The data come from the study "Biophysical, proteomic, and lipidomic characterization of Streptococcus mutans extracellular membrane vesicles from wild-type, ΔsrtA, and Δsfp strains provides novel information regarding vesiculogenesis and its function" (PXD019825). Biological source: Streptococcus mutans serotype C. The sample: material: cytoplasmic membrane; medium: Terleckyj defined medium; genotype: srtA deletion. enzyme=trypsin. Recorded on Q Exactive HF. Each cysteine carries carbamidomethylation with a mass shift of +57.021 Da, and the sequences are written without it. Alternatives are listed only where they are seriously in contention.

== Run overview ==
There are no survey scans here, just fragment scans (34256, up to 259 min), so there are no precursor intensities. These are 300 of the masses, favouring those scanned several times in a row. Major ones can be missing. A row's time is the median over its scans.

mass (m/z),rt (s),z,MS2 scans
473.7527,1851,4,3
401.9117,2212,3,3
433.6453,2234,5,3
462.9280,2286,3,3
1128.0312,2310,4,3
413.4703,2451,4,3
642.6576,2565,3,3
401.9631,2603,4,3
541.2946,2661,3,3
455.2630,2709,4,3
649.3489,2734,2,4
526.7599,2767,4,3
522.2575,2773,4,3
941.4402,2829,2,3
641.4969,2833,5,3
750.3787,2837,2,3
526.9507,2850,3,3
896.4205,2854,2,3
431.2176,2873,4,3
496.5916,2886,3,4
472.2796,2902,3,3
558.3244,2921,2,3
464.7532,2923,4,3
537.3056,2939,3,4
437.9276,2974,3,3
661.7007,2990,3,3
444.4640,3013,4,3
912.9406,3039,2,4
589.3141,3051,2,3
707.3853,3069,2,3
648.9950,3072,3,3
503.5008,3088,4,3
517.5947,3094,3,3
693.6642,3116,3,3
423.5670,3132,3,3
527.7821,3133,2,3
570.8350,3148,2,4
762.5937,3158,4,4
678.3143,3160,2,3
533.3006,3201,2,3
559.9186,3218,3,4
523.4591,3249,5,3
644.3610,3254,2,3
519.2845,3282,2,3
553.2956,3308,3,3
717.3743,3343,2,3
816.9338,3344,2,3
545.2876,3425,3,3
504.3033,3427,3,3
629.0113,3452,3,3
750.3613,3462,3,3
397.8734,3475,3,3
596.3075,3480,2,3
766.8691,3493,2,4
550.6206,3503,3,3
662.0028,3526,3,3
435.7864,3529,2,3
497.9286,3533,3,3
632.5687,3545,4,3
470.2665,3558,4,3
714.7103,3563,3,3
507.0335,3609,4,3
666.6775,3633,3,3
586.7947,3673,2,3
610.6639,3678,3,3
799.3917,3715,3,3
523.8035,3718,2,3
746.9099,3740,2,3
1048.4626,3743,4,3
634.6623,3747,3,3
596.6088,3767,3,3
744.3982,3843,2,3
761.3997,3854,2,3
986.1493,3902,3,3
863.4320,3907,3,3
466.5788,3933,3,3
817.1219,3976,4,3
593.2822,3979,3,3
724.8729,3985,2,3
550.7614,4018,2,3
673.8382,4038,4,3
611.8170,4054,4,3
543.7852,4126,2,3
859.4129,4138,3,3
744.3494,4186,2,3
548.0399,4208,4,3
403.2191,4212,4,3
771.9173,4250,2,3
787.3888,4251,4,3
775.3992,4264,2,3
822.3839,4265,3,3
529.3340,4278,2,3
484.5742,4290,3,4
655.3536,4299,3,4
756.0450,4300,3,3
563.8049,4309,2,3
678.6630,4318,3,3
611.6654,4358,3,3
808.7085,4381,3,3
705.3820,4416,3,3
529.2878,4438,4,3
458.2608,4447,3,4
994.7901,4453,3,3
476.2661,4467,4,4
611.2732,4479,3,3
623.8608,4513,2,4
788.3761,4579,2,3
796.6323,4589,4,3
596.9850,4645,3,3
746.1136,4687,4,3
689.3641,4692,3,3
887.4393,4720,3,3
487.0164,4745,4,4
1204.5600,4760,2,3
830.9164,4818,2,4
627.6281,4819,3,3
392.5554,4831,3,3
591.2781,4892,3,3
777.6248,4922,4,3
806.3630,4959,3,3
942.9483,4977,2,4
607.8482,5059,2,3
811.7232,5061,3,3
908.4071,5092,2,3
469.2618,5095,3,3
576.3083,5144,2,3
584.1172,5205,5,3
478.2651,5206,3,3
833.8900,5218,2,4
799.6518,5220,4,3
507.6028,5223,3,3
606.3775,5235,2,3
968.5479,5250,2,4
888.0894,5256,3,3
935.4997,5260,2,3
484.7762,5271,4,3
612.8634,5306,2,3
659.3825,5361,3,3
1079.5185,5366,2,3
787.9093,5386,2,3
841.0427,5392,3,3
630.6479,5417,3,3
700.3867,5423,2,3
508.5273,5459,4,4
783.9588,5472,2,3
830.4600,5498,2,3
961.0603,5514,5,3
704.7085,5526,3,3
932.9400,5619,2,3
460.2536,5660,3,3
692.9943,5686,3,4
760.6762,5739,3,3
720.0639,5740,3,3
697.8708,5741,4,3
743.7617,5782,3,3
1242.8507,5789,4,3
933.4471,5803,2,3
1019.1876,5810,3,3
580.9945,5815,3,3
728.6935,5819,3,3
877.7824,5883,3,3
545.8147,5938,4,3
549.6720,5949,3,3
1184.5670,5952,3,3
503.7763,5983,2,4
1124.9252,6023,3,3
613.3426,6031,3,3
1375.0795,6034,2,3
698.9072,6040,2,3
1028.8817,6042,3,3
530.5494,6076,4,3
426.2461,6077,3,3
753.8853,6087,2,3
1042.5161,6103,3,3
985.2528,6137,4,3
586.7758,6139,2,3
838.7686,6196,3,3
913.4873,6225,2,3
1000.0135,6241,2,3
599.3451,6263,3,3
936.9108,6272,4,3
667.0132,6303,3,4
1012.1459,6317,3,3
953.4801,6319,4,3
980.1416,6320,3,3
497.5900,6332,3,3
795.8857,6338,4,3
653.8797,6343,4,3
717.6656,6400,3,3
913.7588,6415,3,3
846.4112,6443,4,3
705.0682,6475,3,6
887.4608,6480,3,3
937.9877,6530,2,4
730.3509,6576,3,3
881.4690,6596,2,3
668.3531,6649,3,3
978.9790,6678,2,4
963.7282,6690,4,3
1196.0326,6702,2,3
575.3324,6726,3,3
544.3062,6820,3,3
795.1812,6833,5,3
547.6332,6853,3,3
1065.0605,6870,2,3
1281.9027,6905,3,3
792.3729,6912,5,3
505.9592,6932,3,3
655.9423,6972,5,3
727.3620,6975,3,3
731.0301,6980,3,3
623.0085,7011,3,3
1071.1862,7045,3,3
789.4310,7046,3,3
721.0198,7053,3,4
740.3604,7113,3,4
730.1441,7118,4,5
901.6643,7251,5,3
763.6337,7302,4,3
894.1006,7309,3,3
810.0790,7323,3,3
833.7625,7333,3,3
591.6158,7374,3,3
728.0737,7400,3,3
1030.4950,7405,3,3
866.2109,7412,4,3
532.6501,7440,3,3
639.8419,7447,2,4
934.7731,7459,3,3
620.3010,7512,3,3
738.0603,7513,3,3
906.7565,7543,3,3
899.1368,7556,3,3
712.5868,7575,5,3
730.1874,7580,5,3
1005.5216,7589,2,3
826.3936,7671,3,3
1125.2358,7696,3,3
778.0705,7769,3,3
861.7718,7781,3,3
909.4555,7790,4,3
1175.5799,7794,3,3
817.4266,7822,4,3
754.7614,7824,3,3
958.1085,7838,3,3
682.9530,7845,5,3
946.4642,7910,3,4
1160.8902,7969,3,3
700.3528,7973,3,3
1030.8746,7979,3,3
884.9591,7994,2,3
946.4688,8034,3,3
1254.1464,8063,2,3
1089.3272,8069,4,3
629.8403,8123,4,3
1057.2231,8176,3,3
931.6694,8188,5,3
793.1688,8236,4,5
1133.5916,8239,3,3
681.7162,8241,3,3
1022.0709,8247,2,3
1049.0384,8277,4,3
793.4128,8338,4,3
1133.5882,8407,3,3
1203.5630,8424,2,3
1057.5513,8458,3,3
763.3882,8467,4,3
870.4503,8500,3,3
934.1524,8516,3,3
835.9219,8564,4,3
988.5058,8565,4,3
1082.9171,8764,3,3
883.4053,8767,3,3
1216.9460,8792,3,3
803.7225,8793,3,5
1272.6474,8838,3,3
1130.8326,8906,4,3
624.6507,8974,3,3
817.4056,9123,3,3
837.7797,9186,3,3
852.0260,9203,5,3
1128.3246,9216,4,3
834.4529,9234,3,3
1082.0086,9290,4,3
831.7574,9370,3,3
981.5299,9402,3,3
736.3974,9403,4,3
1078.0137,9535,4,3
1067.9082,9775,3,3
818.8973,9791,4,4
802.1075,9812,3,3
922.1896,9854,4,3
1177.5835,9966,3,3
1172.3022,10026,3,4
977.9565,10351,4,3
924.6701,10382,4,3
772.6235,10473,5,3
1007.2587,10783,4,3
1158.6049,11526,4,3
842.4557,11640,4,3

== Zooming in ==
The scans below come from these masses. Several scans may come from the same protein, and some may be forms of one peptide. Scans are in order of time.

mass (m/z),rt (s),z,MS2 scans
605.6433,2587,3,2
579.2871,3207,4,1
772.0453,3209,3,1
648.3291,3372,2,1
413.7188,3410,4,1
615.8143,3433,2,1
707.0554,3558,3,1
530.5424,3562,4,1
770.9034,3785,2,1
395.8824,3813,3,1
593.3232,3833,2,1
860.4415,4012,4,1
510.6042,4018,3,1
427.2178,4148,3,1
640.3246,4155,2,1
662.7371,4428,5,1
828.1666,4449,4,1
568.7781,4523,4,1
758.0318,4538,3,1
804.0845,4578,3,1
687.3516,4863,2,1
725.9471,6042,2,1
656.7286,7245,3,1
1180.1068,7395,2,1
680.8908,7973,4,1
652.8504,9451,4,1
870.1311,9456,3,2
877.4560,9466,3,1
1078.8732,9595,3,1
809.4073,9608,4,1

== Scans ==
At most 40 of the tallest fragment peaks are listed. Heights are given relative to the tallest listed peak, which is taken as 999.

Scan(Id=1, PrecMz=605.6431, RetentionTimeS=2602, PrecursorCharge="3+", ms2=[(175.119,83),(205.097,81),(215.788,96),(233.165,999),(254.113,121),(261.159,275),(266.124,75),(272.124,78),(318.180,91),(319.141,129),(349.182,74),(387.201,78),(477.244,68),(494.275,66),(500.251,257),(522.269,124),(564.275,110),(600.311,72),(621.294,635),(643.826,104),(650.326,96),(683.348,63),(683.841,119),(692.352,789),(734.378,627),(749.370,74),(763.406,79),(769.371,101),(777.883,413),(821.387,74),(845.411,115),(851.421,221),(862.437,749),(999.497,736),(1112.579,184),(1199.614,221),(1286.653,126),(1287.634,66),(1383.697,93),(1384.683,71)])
Matched peaks:
  175.119 y1
  349.182 y3
  477.244 y4
  564.275 y5
  621.294 y6
  734.378 y7
  862.437 y8
  999.497 y9
  500.251 y9(2+)
  1112.579 y10
  1199.614 y11
  600.311 y11(2+)
  1286.653 y12
  643.826 y12(2+)
  1383.697 y13
  692.352 y13(2+)
  749.370 y14(2+)
  777.883 y15(2+)
  851.421 y16(2+)
  261.159 b2
  318.180 b3
  845.411 y8-17
  683.348 y13-18(2+)
  683.841 y13-17(2+)
  769.371 y15-17(2+)
  233.165 a2
  205.097 int(FG)
  254.113 int(PSS-18)
  266.124 int(HQ)
  272.124 int(PSS)
  319.141 int(FGN)
  522.269 int(PSSLH)
  650.326 int(PSSLHQ)
Sequence: IFGNPSSLHQLGSQSSR
Confidence: 0.99

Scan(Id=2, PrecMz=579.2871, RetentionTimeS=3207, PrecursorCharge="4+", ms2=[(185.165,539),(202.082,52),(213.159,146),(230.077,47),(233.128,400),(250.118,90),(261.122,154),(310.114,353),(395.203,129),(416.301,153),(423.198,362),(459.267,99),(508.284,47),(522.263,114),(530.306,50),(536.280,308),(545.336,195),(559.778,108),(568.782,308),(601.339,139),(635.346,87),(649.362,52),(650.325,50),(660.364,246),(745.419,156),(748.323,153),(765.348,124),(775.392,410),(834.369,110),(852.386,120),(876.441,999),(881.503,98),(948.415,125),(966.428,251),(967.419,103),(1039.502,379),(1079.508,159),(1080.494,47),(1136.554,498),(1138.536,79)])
Matched peaks:
  416.301 y3
  545.336 y4
  660.364 y5
  775.392 y6
  876.441 y7
  1039.502 y8
  1136.554 y9
  568.782 y9(2+)
  213.159 b2
  522.263 b5
  635.346 b6
  559.778 y9-18(2+)
  185.165 a2
  202.082 int(SN)
  230.077 int(ND)
  233.128 int(PY-28)
  261.122 int(PY)
  310.114 int(DGH)
  423.198 int(LDGH)
Sequence: VLDGHIINDSNPYTDDEIRK
Confidence: 0.99

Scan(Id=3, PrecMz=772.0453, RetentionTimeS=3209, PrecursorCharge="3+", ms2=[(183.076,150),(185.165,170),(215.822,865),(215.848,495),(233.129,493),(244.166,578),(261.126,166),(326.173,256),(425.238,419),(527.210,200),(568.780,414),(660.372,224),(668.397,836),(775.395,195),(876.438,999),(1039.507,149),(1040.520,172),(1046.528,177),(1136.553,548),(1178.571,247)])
Same neutral mass as scan 2, in a different charge state and at about the same time. Shared peaks include that scan's y5, y6, y7, y8, y9 and y9(2+).
Matched peaks:
  660.372 y5
  775.395 y6
  876.438 y7
  1039.507 y8
  1136.553 y9
  568.780 y9(2+)
  1178.571 b11
  1046.528 b10-18
  185.165 a2
Sequence: VLDGHIINDSNPYTDDEIRK
Confidence: 0.90

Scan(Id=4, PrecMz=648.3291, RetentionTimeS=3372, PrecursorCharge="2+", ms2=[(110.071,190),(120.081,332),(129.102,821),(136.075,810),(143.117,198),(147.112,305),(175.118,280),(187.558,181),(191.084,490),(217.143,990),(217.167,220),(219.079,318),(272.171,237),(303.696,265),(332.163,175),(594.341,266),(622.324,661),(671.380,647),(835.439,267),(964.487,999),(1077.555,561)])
Matched peaks:
  175.118 y1
  622.324 y5
  835.439 y7
  964.487 y8
  1077.555 y9
  219.079 b2
  332.163 b3
  191.084 a2
  120.081 imm F
Sequence: M[+15.9949]ALENVSVNFR
Confidence: 0.90

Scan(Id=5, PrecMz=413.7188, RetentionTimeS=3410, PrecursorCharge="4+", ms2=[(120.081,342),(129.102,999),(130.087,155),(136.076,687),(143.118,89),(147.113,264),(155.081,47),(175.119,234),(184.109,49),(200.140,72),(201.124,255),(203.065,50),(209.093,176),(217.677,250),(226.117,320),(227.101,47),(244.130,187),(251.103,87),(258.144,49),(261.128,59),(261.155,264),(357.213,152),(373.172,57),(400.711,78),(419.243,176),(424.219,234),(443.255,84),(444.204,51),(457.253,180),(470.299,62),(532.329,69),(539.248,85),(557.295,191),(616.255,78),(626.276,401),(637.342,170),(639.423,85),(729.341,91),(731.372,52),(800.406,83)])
Matched peaks:
  147.113 y1
  261.155 y2
  424.219 y3
  539.248 y4
  626.276 y5
  244.130 b2
  373.172 b3
  444.204 b4
  557.295 b5
  800.406 b7
  400.711 b7(2+)
  457.253 b8(2+)
  129.102 y1-18
  130.087 y1-17
  226.117 b2-18
  227.101 b2-17
  201.124 int(IS)
  203.065 int(SD)
  258.144 int(KE)
  357.213 int(LKD)
  470.299 int(LKDL)
  136.076 imm Y
Sequence: DKEALKDLISDYNK
Confidence: 0.99

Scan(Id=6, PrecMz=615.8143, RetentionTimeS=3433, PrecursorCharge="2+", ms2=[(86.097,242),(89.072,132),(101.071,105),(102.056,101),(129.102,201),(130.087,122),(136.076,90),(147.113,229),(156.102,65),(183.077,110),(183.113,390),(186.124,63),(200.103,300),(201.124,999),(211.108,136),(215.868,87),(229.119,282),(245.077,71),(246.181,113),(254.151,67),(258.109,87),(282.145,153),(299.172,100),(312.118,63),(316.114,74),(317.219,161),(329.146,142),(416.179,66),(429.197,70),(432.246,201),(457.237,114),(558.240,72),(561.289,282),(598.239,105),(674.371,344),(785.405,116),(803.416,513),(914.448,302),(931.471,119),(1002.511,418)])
Matched peaks:
  147.113 y1
  246.181 y2
  317.219 y3
  432.246 y4
  561.289 y5
  674.371 y6
  803.416 y7
  931.471 y8
  1002.511 y9
  229.119 b2
  129.102 y1-18
  130.087 y1-17
  785.405 y7-18
  914.448 y8-17
  457.237 y8-18(2+)
  211.108 b2-18
  282.145 b3-18
  102.056 a1
  201.124 a2
  200.103 int(AQ)
  245.077 int(ED)
  258.109 int(QE)
  299.172 int(VAQ)
  316.114 int(EDA)
  329.146 int(AQE)
  429.197 int(IEDA)
  86.097 imm L/I
  101.071 imm Q
Sequence: EVAQEIEDAVK
Confidence: 0.99

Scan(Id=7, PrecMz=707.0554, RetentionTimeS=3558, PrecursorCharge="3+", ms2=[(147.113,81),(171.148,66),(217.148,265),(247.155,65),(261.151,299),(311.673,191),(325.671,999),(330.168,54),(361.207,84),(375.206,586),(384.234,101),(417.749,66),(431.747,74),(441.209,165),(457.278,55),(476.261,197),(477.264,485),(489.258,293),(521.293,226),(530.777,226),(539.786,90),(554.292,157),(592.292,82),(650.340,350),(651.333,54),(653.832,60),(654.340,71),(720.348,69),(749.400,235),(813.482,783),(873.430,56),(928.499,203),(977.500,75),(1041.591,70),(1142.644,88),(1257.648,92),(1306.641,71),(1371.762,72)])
Matched peaks:
  147.113 y1
  813.482 y7
  928.499 y8
  1041.591 y9
  1142.644 y10
  1257.648 y11
  384.234 b4
  521.293 b5
  261.151 b5(2+)
  650.340 b6
  325.671 b6(2+)
  749.400 b7
  375.206 b7(2+)
  431.747 b8(2+)
  977.500 b9
  489.258 b9(2+)
  539.786 b10(2+)
  653.832 b12(2+)
  530.777 b10-18(2+)
  441.209 int(PSQQ)
  554.292 int(PSQQI)
  654.340 b12(2+) isotope
Sequence: RAVGHEVIDTLDPSQQIIK
Confidence: 0.99

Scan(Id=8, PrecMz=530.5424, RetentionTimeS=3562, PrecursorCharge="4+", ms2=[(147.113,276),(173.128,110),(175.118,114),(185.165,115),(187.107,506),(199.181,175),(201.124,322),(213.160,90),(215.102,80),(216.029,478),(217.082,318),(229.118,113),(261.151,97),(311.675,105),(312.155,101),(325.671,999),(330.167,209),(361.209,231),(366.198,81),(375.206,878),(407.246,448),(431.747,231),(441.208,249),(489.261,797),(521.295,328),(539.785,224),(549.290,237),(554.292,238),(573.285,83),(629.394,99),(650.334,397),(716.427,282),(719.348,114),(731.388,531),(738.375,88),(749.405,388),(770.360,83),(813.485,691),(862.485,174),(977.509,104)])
The same neutral mass as scan 7, at another charge and at about the same time. Shared peaks include scan 7's b7, b7(2+), b8(2+), b9, b9(2+), b10(2+), y1 and y7.
Matched peaks:
  147.113 y1
  629.394 y5
  716.427 y6
  813.485 y7
  407.246 y7(2+)
  521.295 b5
  261.151 b5(2+)
  650.334 b6
  325.671 b6(2+)
  749.405 b7
  375.206 b7(2+)
  862.485 b8
  431.747 b8(2+)
  977.509 b9
  489.261 b9(2+)
  539.785 b10(2+)
  731.388 b7-18
  366.198 b7-18(2+)
  185.165 int(VI-28)
  201.124 int(EV-28)
  213.160 int(VI)
  217.082 int(DT)
  229.118 int(EV)
  312.155 int(IDT-18)
  330.167 int(IDT)
  441.208 int(PSQQ)
  554.292 int(PSQQI)
Sequence: RAVGHEVIDTLDPSQQIIK
Confidence: 0.99

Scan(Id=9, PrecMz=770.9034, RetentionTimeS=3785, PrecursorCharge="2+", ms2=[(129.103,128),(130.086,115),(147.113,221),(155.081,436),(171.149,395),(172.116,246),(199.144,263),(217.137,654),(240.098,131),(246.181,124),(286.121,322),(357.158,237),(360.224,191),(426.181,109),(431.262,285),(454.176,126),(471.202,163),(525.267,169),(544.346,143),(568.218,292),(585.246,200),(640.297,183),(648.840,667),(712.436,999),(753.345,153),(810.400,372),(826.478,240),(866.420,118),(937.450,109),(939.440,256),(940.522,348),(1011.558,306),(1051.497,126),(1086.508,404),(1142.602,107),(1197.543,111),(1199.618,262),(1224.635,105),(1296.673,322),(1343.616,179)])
Matched peaks:
  147.113 y1
  246.181 y2
  360.224 y3
  431.262 y4
  544.346 y5
  712.436 y7
  826.478 y8
  940.522 y9
  1011.558 y10
  1142.602 y11
  1199.618 y12
  1296.673 y13
  648.840 y13(2+)
  129.103 y1-18
  130.086 y1-17
  217.137 a2
  155.081 int(PG)
  286.121 int(PGM)
  357.158 int(PGMA)
  471.202 int(PGMAN)
  585.246 int(PGMANN)
Sequence: MIPGMANNPALANVK
Confidence: 0.99

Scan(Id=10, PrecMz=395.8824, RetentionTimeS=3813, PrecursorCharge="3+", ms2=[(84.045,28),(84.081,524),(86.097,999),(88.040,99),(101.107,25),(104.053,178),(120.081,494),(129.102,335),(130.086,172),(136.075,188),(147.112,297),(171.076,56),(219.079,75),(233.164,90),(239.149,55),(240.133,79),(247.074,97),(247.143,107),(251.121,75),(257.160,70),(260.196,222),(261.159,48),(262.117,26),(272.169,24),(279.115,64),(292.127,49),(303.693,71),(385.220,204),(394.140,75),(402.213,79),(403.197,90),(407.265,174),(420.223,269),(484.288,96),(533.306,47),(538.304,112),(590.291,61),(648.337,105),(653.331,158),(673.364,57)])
Matched peaks:
  147.112 y1
  260.196 y2
  407.265 y3
  538.304 y4
  653.331 y5
  257.160 b2
  420.223 b3
  533.306 b4
  648.337 b5
  129.102 y1-18
  130.086 y1-17
  239.149 b2-18
  240.133 b2-17
  120.081 b2-18(2+)
  402.213 b3-18
  403.197 b3-17
  101.107 a1
  219.079 int(DM-28)
  233.164 int(FL-28)
  247.074 int(DM)
  251.121 int(MF-28)
  261.159 int(FL)
  279.115 int(MF)
  292.127 int(QY)
  394.140 int(DMF)
  84.045 imm Q-17
  84.081 imm K-17
  86.097 imm L/I
  88.040 imm D
  104.053 imm M
  136.075 imm Y
Sequence: KQYLDMFLK
Confidence: 0.99

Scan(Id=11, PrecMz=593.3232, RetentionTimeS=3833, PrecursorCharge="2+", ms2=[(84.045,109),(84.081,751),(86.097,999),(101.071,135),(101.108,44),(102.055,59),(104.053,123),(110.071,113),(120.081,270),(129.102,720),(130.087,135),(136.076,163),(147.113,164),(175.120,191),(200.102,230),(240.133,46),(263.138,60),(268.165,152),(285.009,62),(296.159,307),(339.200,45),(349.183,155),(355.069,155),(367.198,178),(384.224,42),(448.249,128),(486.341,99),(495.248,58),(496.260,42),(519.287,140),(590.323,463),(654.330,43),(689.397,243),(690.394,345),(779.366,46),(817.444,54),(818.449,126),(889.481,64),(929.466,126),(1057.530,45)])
Matched peaks:
  147.113 y1
  929.466 y7
  1057.530 y8
  779.366 b6
  129.102 y1-18
  130.087 y1-17
  240.133 b2-17
  101.108 a1
  84.045 imm Q-17
  84.081 imm K-17
  86.097 imm L/I
  101.071 imm Q
  104.053 imm M
  120.081 imm F
  136.076 imm Y
Sequence: KQYLDMFLK
Confidence: 0.99

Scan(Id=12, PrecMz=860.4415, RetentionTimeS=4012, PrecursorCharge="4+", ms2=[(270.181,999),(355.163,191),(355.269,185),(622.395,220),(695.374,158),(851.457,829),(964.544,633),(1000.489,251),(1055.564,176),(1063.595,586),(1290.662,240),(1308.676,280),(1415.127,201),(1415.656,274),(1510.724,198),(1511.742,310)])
Matched peaks:
  622.395 y5
  1290.662 y11
  1510.724 y13
  270.181 b3
  355.163 int(PQE)
Sequence: IVGIVKPQEGTTSESSSAGVGYSHDLTDYLAKK isolated at M+1
Confidence: 0.60

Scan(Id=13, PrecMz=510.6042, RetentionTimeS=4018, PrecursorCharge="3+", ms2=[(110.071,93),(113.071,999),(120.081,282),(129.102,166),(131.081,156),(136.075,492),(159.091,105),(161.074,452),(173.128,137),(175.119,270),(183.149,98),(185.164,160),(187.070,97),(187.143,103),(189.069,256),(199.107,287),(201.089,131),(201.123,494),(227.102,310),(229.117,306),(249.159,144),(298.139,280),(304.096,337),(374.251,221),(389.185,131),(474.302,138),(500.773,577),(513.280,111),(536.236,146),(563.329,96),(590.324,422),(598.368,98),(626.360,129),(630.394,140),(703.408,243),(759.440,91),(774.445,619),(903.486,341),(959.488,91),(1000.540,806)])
Matched peaks:
  175.119 y1
  374.251 y3
  590.324 y5
  703.408 y6
  774.445 y7
  903.486 y8
  1000.540 y9
  500.773 y9(2+)
  189.069 b2
  304.096 b3
  161.074 a2
  187.070 int(DA)
  199.107 int(PE-28)
  201.089 int(EA)
  201.123 int(DI-28)
  227.102 int(PE)
  229.117 int(DI)
  298.139 int(PEA)
Sequence: GMDIIPEAITDAKR
Confidence: 0.99

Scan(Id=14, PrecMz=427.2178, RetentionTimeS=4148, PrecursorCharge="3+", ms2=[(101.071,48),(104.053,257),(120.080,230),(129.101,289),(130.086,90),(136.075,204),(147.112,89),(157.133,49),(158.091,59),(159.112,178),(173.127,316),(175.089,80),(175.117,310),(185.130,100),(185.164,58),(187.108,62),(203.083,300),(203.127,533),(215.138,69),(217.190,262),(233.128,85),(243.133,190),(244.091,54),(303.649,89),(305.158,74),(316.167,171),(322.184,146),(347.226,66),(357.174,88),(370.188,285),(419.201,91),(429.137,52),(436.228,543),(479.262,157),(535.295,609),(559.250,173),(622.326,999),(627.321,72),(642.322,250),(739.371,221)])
Matched peaks:
  175.117 y1
  322.184 y2
  436.228 y3
  535.295 y4
  622.326 y5
  203.083 b2
  316.167 b3
  559.250 b5
  158.091 y1-17
  305.158 y2-17
  419.201 y3-17
  175.089 a2
  159.112 int(VS-28)
  187.108 int(VS)
  215.138 int(LE-28)
  243.133 int(LE)
  244.091 int(EN)
  357.174 int(LEN)
  104.053 imm M
  120.080 imm F
Sequence: MALENVSVNFR
Confidence: 0.90

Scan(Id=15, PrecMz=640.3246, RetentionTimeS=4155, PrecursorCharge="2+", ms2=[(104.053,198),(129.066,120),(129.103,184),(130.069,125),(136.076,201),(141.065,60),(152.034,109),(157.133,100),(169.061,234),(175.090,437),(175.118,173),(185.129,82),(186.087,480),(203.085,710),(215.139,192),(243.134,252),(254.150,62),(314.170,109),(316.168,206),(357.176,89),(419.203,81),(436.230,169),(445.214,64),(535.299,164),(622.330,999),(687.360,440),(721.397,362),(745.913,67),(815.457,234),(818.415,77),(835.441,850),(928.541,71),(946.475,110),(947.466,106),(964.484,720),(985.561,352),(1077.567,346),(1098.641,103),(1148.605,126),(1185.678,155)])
Same neutral mass as scan 14, at another charge and at about the same time. Shared peaks include scan 14's b2, b3, y1, y3, y4 and y5.
Matched peaks:
  175.118 y1
  436.230 y3
  535.299 y4
  622.330 y5
  721.397 y6
  835.441 y7
  964.484 y8
  1077.567 y9
  1148.605 y10
  203.085 b2
  316.168 b3
  445.214 b4
  419.203 y3-17
  818.415 y7-17
  946.475 y8-18
  947.466 y8-17
  175.090 a2
  157.133 int(AL-28)
  185.129 int(AL)
  215.139 int(LE-28)
  243.134 int(LE)
  314.170 int(ALE)
  357.176 int(LEN)
  104.053 imm M
Sequence: MALENVSVNFR
Confidence: 0.99
Looks chimeric with: GQLEAAYSLGIKPVNAMR, 3+, precursor 640.01. Ions: b2 186.087, y6 687.360, y7 815.457, y8 928.541, y9 985.561, y10 1098.641, y11 1185.678

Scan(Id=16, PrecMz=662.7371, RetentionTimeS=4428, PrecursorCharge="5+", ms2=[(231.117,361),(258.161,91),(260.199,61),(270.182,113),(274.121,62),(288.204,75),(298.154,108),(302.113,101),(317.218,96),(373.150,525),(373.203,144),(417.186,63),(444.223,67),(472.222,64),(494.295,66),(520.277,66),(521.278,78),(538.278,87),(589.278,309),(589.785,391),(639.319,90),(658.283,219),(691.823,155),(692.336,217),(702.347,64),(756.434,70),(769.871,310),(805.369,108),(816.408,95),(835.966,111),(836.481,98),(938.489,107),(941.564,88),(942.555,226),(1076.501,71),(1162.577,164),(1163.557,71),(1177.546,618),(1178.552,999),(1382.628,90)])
Matched peaks:
  494.295 y4
  938.489 y8
  538.278 y9(2+)
  1162.577 y10
  691.823 y12(2+)
  769.871 y14(2+)
  270.182 b3
Sequence: IVGIVKPQEGTTSESSSAGVGYSHDLTDYLAK
Confidence: 0.60

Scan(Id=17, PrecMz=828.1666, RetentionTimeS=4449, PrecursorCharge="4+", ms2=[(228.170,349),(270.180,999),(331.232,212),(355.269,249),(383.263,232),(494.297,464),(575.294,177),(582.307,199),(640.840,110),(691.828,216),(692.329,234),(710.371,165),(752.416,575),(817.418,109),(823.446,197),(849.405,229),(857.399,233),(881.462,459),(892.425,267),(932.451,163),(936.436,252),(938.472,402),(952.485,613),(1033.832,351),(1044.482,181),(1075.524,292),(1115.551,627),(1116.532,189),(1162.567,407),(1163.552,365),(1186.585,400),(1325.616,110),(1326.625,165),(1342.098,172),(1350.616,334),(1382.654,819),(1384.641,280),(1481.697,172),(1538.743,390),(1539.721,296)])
Matched peaks:
  331.232 y3
  494.297 y4
  710.371 y6
  823.446 y7
  938.472 y8
  1075.524 y9
  1162.567 y10
  1325.616 y11
  1382.654 y12
  691.828 y12(2+)
  1538.743 y14
  892.425 y17(2+)
  1350.616 y26(2+)
  270.180 b3
  383.263 b4
  1186.585 b24(2+)
  1342.098 y26-17(2+)
  1481.697 b29-17(2+)
  355.269 a4
  228.170 int(VK)
  692.329 y12(2+) isotope
  1326.625 y11 isotope
Sequence: IVGIVKPQEGTTSESSSAGVGYSHDLTDYLAK
Confidence: 0.90
Looks chimeric with: AAVNAAEKDITTLAYAEGLQAHAR, 3+, precursor 828.76. Ions: y5 582.307, y7 752.416, y9 952.485, y10 1115.551

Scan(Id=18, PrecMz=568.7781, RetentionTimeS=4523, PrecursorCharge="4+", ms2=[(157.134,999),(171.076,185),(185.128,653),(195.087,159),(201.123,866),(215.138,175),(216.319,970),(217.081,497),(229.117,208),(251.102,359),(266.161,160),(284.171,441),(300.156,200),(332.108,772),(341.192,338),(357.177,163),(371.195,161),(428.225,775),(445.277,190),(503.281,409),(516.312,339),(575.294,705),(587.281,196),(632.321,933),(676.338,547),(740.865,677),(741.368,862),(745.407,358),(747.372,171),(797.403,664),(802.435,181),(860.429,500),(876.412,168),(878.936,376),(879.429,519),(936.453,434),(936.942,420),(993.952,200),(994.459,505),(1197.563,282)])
Matched peaks:
  284.171 y2
  341.192 y3
  428.225 y4
  575.294 y5
  676.338 y6
  747.372 y7
  740.865 y13(2+)
  797.403 y14(2+)
  878.936 y15(2+)
  936.453 y16(2+)
  993.952 y17(2+)
  185.128 b2
  632.321 b11(2+)
  266.161 y2-18
  157.134 a2
  195.087 int(GH)
  215.138 int(LT)
  217.081 int(TD)
  332.108 int(TDD)
  741.368 y13(2+) isotope
Sequence: IATDDYLTDRVDFATFSGHK
Confidence: 0.99

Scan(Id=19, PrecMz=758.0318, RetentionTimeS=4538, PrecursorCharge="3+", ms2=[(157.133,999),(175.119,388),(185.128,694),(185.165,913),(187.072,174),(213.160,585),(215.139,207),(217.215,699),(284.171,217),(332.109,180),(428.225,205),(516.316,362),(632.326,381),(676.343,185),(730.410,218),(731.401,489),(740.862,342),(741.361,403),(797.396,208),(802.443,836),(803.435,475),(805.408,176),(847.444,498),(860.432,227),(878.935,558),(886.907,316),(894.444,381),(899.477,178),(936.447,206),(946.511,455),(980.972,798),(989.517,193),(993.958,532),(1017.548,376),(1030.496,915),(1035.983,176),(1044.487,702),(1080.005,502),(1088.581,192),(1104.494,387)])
Same neutral mass as scan 18, in a different charge state and at about the same time. Shared peaks include scan 18's y2, y4, y6, y13(2+), y14(2+), y15(2+), y16(2+) and y17(2+).
Matched peaks:
  284.171 y2
  428.225 y4
  676.343 y6
  894.444 y8
  740.862 y13(2+)
  797.396 y14(2+)
  878.935 y15(2+)
  936.447 y16(2+)
  993.958 y17(2+)
  1044.487 y18(2+)
  1080.005 y19(2+)
  185.128 b2
  157.133 a2
  332.109 int(TDD)
  741.361 y13(2+) isotope
Sequence: IATDDYLTDRVDFATFSGHK
Confidence: 0.99

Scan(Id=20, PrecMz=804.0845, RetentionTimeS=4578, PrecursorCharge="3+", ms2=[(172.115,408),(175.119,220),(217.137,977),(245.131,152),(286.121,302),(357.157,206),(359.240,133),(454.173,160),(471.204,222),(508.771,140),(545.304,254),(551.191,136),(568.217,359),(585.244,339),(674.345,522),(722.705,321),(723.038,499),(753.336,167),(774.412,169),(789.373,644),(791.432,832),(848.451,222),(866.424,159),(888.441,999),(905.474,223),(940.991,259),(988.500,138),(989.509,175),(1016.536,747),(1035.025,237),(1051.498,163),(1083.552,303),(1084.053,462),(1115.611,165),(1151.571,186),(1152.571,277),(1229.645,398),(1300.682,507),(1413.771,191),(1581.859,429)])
Against scan 9, the neutral mass is about 869.44 Da heavier. Moved by the same mass: that scan's y1 to 1016.536 (y9 here), y2 to 1115.611 (y10 here), y3 to 1229.645 (y11 here), y4 to 1300.682 (y12 here), y5 to 1413.771 (y13 here).
Matched peaks:
  175.119 y1
  359.240 y3
  545.304 y5
  674.345 y6
  789.373 y7
  888.441 y8
  1016.536 y9
  508.771 y9(2+)
  1115.611 y10
  1229.645 y11
  1300.682 y12
  1413.771 y13
  1581.859 y15
  791.432 y15(2+)
  848.451 y16(2+)
  905.474 y17(2+)
  940.991 y18(2+)
  1035.025 y20(2+)
  1083.552 y21(2+)
  722.705 y21(3+)
  245.131 b2
  217.137 a2
  286.121 int(PGM)
  357.157 int(PGMA)
  471.204 int(PGMAN)
  585.244 int(PGMANN)
  723.038 y21(3+) isotope
  1084.053 y21(2+) isotope
Sequence: MIPGMANNPALANVKVDEGEIAR
Confidence: 0.90

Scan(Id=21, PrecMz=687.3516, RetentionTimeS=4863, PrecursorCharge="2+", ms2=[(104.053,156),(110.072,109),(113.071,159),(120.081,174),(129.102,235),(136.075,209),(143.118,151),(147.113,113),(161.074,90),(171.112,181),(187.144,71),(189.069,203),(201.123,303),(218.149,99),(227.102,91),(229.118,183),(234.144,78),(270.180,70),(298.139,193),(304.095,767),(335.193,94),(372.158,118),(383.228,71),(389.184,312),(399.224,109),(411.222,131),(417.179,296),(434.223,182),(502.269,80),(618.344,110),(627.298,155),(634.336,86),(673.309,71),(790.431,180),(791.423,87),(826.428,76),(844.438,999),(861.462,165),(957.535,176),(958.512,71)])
Relative to scan 13, the neutral mass is about 156.10 Da lighter. Shared peaks include that scan's b2 and b3. Shifted by that mass: scan 13's y3 to 218.149 (y2 here), y5 to 434.223 (y4 here), y7 to 618.344 (y6 here), y9 to 844.438 (y8 here).
Matched peaks:
  147.113 y1
  218.149 y2
  434.223 y4
  618.344 y6
  844.438 y8
  189.069 b2
  304.095 b3
  417.179 b4
  129.102 y1-18
  201.123 y2-17
  826.428 y8-18
  161.074 a2
  389.184 a4
  227.102 int(PE)
  229.118 int(DI)
  298.139 int(PEA)
  411.222 int(IPEA)
  627.298 int(PEAITD)
  104.053 imm M
Sequence: GMDIIPEAITDAK
Confidence: 0.99
Looks chimeric with: AVVELAGVADITSK, 2+, precursor 686.89. Ions: b2 171.112, y2 234.144, b3 270.180, y3 335.193, b4 399.224, y6 634.336, y8 790.431, y9 861.462

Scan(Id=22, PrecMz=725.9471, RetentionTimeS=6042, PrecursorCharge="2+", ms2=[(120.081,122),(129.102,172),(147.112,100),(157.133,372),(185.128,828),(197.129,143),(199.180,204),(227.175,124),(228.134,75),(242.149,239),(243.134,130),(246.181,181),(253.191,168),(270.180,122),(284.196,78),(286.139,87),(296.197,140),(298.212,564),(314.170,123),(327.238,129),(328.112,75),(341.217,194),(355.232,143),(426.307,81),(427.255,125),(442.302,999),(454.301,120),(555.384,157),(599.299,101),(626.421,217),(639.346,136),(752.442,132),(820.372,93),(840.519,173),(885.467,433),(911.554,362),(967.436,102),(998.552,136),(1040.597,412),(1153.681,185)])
Matched peaks:
  147.112 y1
  246.181 y2
  442.302 y4
  555.384 y5
  626.421 y6
  840.519 y8
  911.554 y9
  1040.597 y10
  1153.681 y11
  185.128 b2
  298.212 b3
  129.102 y1-18
  327.238 y3-18
  157.133 a2
  197.129 int(PV)
  199.180 int(LL-28)
  227.175 int(LL)
  243.134 int(LE)
  284.196 int(VAL)
  286.139 int(ADV)
  296.197 int(PVV)
  314.170 int(LEA)
  427.255 int(ALLE)
Sequence: LALLEADVALPVVK
Confidence: 0.99

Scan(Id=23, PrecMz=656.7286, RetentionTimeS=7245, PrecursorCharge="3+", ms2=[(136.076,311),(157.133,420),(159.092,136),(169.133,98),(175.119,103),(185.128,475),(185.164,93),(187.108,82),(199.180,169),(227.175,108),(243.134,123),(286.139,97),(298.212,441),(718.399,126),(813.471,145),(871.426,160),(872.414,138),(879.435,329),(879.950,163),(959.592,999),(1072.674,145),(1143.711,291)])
Against scan 22, this peptide measures about 517.28 Da heavier. Recurring here: that scan's b2 and b3. Moved by the same mass: that scan's y4 to 959.592 (y8 here), y5 to 1072.674 (y9 here), y6 to 1143.711 (y10 here).
Matched peaks:
  959.592 y8
  1072.674 y9
  1143.711 y10
  185.128 b2
  298.212 b3
  157.133 a2
  199.180 int(LL-28)
  227.175 int(LL)
  243.134 int(LE)
  286.139 int(ADV)
Sequence: LALLEADVALPVVKEFIK
Confidence: 0.90

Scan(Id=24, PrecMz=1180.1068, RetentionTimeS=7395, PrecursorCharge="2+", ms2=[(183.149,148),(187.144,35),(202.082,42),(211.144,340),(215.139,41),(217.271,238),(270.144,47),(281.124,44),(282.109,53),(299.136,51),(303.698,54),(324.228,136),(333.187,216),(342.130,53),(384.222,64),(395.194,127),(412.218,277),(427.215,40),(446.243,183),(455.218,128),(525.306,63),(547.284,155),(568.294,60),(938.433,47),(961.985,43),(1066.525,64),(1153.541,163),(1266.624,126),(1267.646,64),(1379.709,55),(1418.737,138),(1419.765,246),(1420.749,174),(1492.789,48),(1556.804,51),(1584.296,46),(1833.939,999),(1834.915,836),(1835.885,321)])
Matched peaks:
  333.187 y3
  547.284 y5
  1066.525 y10
  1153.541 y11
  1266.624 y12
  1379.709 y13
  1492.789 y14
  1833.939 y17
  202.082 b2
  299.136 b3
  412.218 b4
  525.306 b5
  1420.749 b14
  281.124 b3-18
  282.109 b3-17
  395.194 b4-17
  384.222 a4
  183.149 int(PL-28)
  211.144 int(PL)
  324.228 int(PLI)
  342.130 int(PED)
  568.294 int(PEDII)
Sequence: NSPLIPEDIIISGAIYDVDTGR isolated at M+1
Confidence: 0.99

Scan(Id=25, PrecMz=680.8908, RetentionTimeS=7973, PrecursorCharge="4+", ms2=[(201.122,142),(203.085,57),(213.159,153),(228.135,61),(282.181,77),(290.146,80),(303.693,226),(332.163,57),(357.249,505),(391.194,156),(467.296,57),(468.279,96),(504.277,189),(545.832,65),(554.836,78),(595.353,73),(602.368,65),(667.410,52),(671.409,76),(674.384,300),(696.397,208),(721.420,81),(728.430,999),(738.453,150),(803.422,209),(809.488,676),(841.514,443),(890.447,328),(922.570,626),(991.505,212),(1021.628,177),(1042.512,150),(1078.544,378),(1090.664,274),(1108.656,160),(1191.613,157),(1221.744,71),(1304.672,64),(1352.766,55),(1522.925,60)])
Matched peaks:
  357.249 y3
  671.409 y6
  728.430 y7
  841.514 y8
  595.353 b5
  696.397 b6
  809.488 b7
  922.570 b8
  1021.628 b9
  1108.656 b10
  554.836 b10(2+)
  1221.744 b11
  1522.925 b14
  467.296 y4-18
  468.279 y4-17
  1090.664 b10-18
  545.832 b10-18(2+)
  602.368 b11-18(2+)
  201.122 int(SI)
  203.085 int(MA)
  228.135 int(VQ)
  332.163 int(SIM)
Sequence: LLRPDTILVSIMAVNNEIGSVQPIK
Confidence: 0.99
Looks chimeric with: VLNGLGIAIISTSEGLLTDR, 3+, precursor 681.39. Ions: b2 213.159, y2 290.146, y3 391.194, y4 504.277, b7 667.410, y6 674.384, b8 738.453, y7 803.422, y9 991.505, y11 1191.613

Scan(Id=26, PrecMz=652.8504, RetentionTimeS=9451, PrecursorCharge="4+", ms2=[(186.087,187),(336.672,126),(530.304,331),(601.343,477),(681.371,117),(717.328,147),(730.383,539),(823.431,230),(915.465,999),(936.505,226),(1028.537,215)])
Matched peaks:
  530.304 y5
  601.343 y6
  730.383 y7
  915.465 y9
  1028.537 y10
  823.431 b8
  936.505 b9
  186.087 int(AN)
Sequence: ALANPNEILLVVDSMIGQEAANVAR
Confidence: 0.90

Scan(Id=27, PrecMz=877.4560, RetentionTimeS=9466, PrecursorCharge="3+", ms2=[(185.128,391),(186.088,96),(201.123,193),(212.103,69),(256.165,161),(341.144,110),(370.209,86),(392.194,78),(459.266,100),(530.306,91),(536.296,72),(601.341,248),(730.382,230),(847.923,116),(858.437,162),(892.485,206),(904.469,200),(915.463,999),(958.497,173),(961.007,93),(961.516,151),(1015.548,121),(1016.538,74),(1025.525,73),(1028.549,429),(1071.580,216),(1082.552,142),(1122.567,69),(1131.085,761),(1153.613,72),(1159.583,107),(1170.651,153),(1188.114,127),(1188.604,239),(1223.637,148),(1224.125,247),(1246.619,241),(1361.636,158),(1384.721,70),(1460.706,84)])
Matched peaks: -
Sequence: unidentified

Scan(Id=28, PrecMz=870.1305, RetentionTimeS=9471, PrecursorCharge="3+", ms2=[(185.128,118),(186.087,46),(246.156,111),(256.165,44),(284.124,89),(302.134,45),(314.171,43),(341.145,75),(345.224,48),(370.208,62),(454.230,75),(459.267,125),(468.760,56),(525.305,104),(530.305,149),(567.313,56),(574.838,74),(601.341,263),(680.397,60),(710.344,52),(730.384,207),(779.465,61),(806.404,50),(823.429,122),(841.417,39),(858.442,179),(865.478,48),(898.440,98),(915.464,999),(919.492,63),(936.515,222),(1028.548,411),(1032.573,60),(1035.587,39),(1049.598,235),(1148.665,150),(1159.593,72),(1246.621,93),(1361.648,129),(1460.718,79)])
Same neutral mass as scan 26, in a different charge state and at about the same time. Recurring here: that scan's b8, b9, y5, y6, y7, y9 and y10.
Matched peaks:
  246.156 y2
  345.224 y3
  459.267 y4
  530.305 y5
  601.341 y6
  730.384 y7
  858.442 y8
  915.464 y9
  1028.548 y10
  1159.593 y11
  1246.621 y12
  1361.648 y13
  1460.718 y14
  185.128 b2
  256.165 b3
  370.208 b4
  710.344 b7
  823.429 b8
  936.515 b9
  1049.598 b10
  1148.665 b11
  841.417 y8-17
  898.440 y9-17
  806.404 b8-17
  919.492 b9-17
  1032.573 b10-17
  186.087 int(AN)
  284.124 int(VDS-18)
  302.134 int(VDS)
  314.171 int(VVD)
  341.145 int(PNE)
  454.230 int(PNEI)
  567.313 int(PNEIL)
  680.397 int(PNEILL)
Sequence: ALANPNEILLVVDSMIGQEAANVAR
Confidence: 0.99

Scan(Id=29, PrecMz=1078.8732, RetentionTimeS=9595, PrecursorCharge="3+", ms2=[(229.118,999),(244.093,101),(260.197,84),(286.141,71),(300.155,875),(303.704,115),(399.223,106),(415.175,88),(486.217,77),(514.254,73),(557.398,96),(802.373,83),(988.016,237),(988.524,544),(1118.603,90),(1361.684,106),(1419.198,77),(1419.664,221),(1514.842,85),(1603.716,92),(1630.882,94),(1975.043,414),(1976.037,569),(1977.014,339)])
Matched peaks:
  260.197 y2
  557.398 y5
  1514.842 y13
  1975.043 y17
  988.016 y17(2+)
  229.118 b2
  300.155 b3
  399.223 b4
  514.254 b5
  244.093 int(DQ)
  286.141 int(AVD)
  988.524 y17(2+) isotope
  1976.037 y17 isotope
Sequence: DLAVDAGDQDFLPFTDIEESVREDIALLK
Confidence: 0.90

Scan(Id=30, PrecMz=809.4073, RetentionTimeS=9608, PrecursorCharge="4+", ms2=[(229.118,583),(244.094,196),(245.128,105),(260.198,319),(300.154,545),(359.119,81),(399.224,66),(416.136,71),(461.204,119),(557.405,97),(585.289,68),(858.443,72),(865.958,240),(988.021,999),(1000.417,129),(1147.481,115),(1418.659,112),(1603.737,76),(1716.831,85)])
The same neutral mass as scan 29, at another charge and at about the same time. Shared peaks include that scan's b2, b3, b4, y2, y5 and y17(2+).
Matched peaks:
  260.198 y2
  557.405 y5
  865.958 y15(2+)
  988.021 y17(2+)
  229.118 b2
  300.154 b3
  399.224 b4
  585.289 b6
  1000.417 b10
  1147.481 b11
  244.094 int(DQ)
  245.128 int(PF)
  359.119 int(DQD)
  461.204 int(PFTD)
Sequence: DLAVDAGDQDFLPFTDIEESVREDIALLK
Confidence: 0.90

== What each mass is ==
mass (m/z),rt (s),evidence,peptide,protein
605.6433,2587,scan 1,IFGNPSSLHQLGSQSSR,Aminotransferase (Q8DUR2)
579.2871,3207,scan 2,VLDGHIINDSNPYTDDEIRK,ATP-binding cassette domain-containing protein (A0AAX1K491)
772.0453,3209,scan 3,VLDGHIINDSNPYTDDEIRK,ATP-binding cassette domain-containing protein (A0AAX1K491)
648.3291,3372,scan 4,M[+15.9949]ALENVSVNFR,ATP-binding cassette domain-containing protein (A0AAX1K491)
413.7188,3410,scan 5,DKEALKDLISDYNK,ATP-binding cassette domain-containing protein (A0AAX1K491)
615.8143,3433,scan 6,EVAQEIEDAVK,Thiamine pyrophosphate-dependent dehydrogenase E1 component subunit alpha (A0AAX1K1M4)
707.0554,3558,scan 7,RAVGHEVIDTLDPSQQIIK,ffh
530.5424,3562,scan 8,RAVGHEVIDTLDPSQQIIK,ffh
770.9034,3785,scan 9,MIPGMANNPALANVK,ffh
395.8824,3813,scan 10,KQYLDMFLK,Thiamine pyrophosphate-dependent dehydrogenase E1 component subunit alpha (A0AAX1K1M4)
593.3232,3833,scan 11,KQYLDMFLK,Thiamine pyrophosphate-dependent dehydrogenase E1 component subunit alpha (A0AAX1K1M4)
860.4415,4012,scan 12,IVGIVKPQEGTTSESSSAGVGYSHDLTDYLAKK isolated at M+1 (uncertain),"ATP-binding cassette domain-containing protein (A0AAX1K491), if the peptide is right"
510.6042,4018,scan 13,GMDIIPEAITDAKR,SMU_1779c
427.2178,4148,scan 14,MALENVSVNFR,ATP-binding cassette domain-containing protein (A0AAX1K491)
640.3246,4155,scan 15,MALENVSVNFR,ATP-binding cassette domain-containing protein (A0AAX1K491)
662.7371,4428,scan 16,IVGIVKPQEGTTSESSSAGVGYSHDLTDYLAK (uncertain),"ATP-binding cassette domain-containing protein (A0AAX1K491), if the peptide is right"
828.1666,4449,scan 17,IVGIVKPQEGTTSESSSAGVGYSHDLTDYLAK,ATP-binding cassette domain-containing protein (A0AAX1K491)
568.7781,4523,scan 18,IATDDYLTDRVDFATFSGHK,Aminotransferase (Q8DUR2)
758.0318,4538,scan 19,IATDDYLTDRVDFATFSGHK,Aminotransferase (Q8DUR2)
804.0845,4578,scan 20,MIPGMANNPALANVKVDEGEIAR,ffh
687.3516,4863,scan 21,GMDIIPEAITDAK,SMU_1779c
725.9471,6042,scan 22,LALLEADVALPVVK,ffh
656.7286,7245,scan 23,LALLEADVALPVVKEFIK,ffh
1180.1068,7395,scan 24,NSPLIPEDIIISGAIYDVDTGR isolated at M+1,carbonic anhydrase (A0AAX1K1F6)
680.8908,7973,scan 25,LLRPDTILVSIMAVNNEIGSVQPIK,Aminotransferase (Q8DUR2)
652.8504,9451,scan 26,ALANPNEILLVVDSMIGQEAANVAR,ffh
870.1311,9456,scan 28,ALANPNEILLVVDSMIGQEAANVAR,ffh
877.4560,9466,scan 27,no label,-
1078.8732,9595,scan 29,DLAVDAGDQDFLPFTDIEESVREDIALLK,carbonic anhydrase (A0AAX1K1F6)
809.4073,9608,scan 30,DLAVDAGDQDFLPFTDIEESVREDIALLK,carbonic anhydrase (A0AAX1K1F6)

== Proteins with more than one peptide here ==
- Scans 1, 18, 19 and 25: 3 peptides of Aminotransferase (SMU_841, Q8DUR2). These scans cover residues 27-43, 134-158 and 183-202 of its 380 residues.
- Scans 2, 3, 4, 5, 14, 15 and 17: 4 peptides of ATP-binding cassette domain-containing protein (IGS65_001580, A0AAX1K491). These scans cover residues 19-29, 213-232, 539-570 and 665-678 of its 842 residues. Scans 12 and 16 may belong here too.
- Scans 6, 10 and 11: 2 peptides of Thiamine pyrophosphate-dependent dehydrogenase E1 component subunit alpha (IGS65_008290, A0AAX1K1M4). These scans cover residues 16-24 and 301-311 of its 331 residues.
- Scans 7, 8, 9, 20, 22, 23, 26 and 28: 6 peptides of Signal recognition particle protein (ffh, Q54431). These scans cover residues 37-54, 59-77, 211-235 and 353-375 of its 516 residues.
- Scans 13 and 21: 2 peptides of Uncharacterized RNA methyltransferase SMU_1779c (SMU_1779c, Q8DSK3). These scans cover residues 332-345 of its 459 residues.
- Scans 24, 29 and 30: 2 peptides of carbonic anhydrase (IGS65_006230, A0AAX1K1F6). These scans cover residues 109-159 of its 164 residues.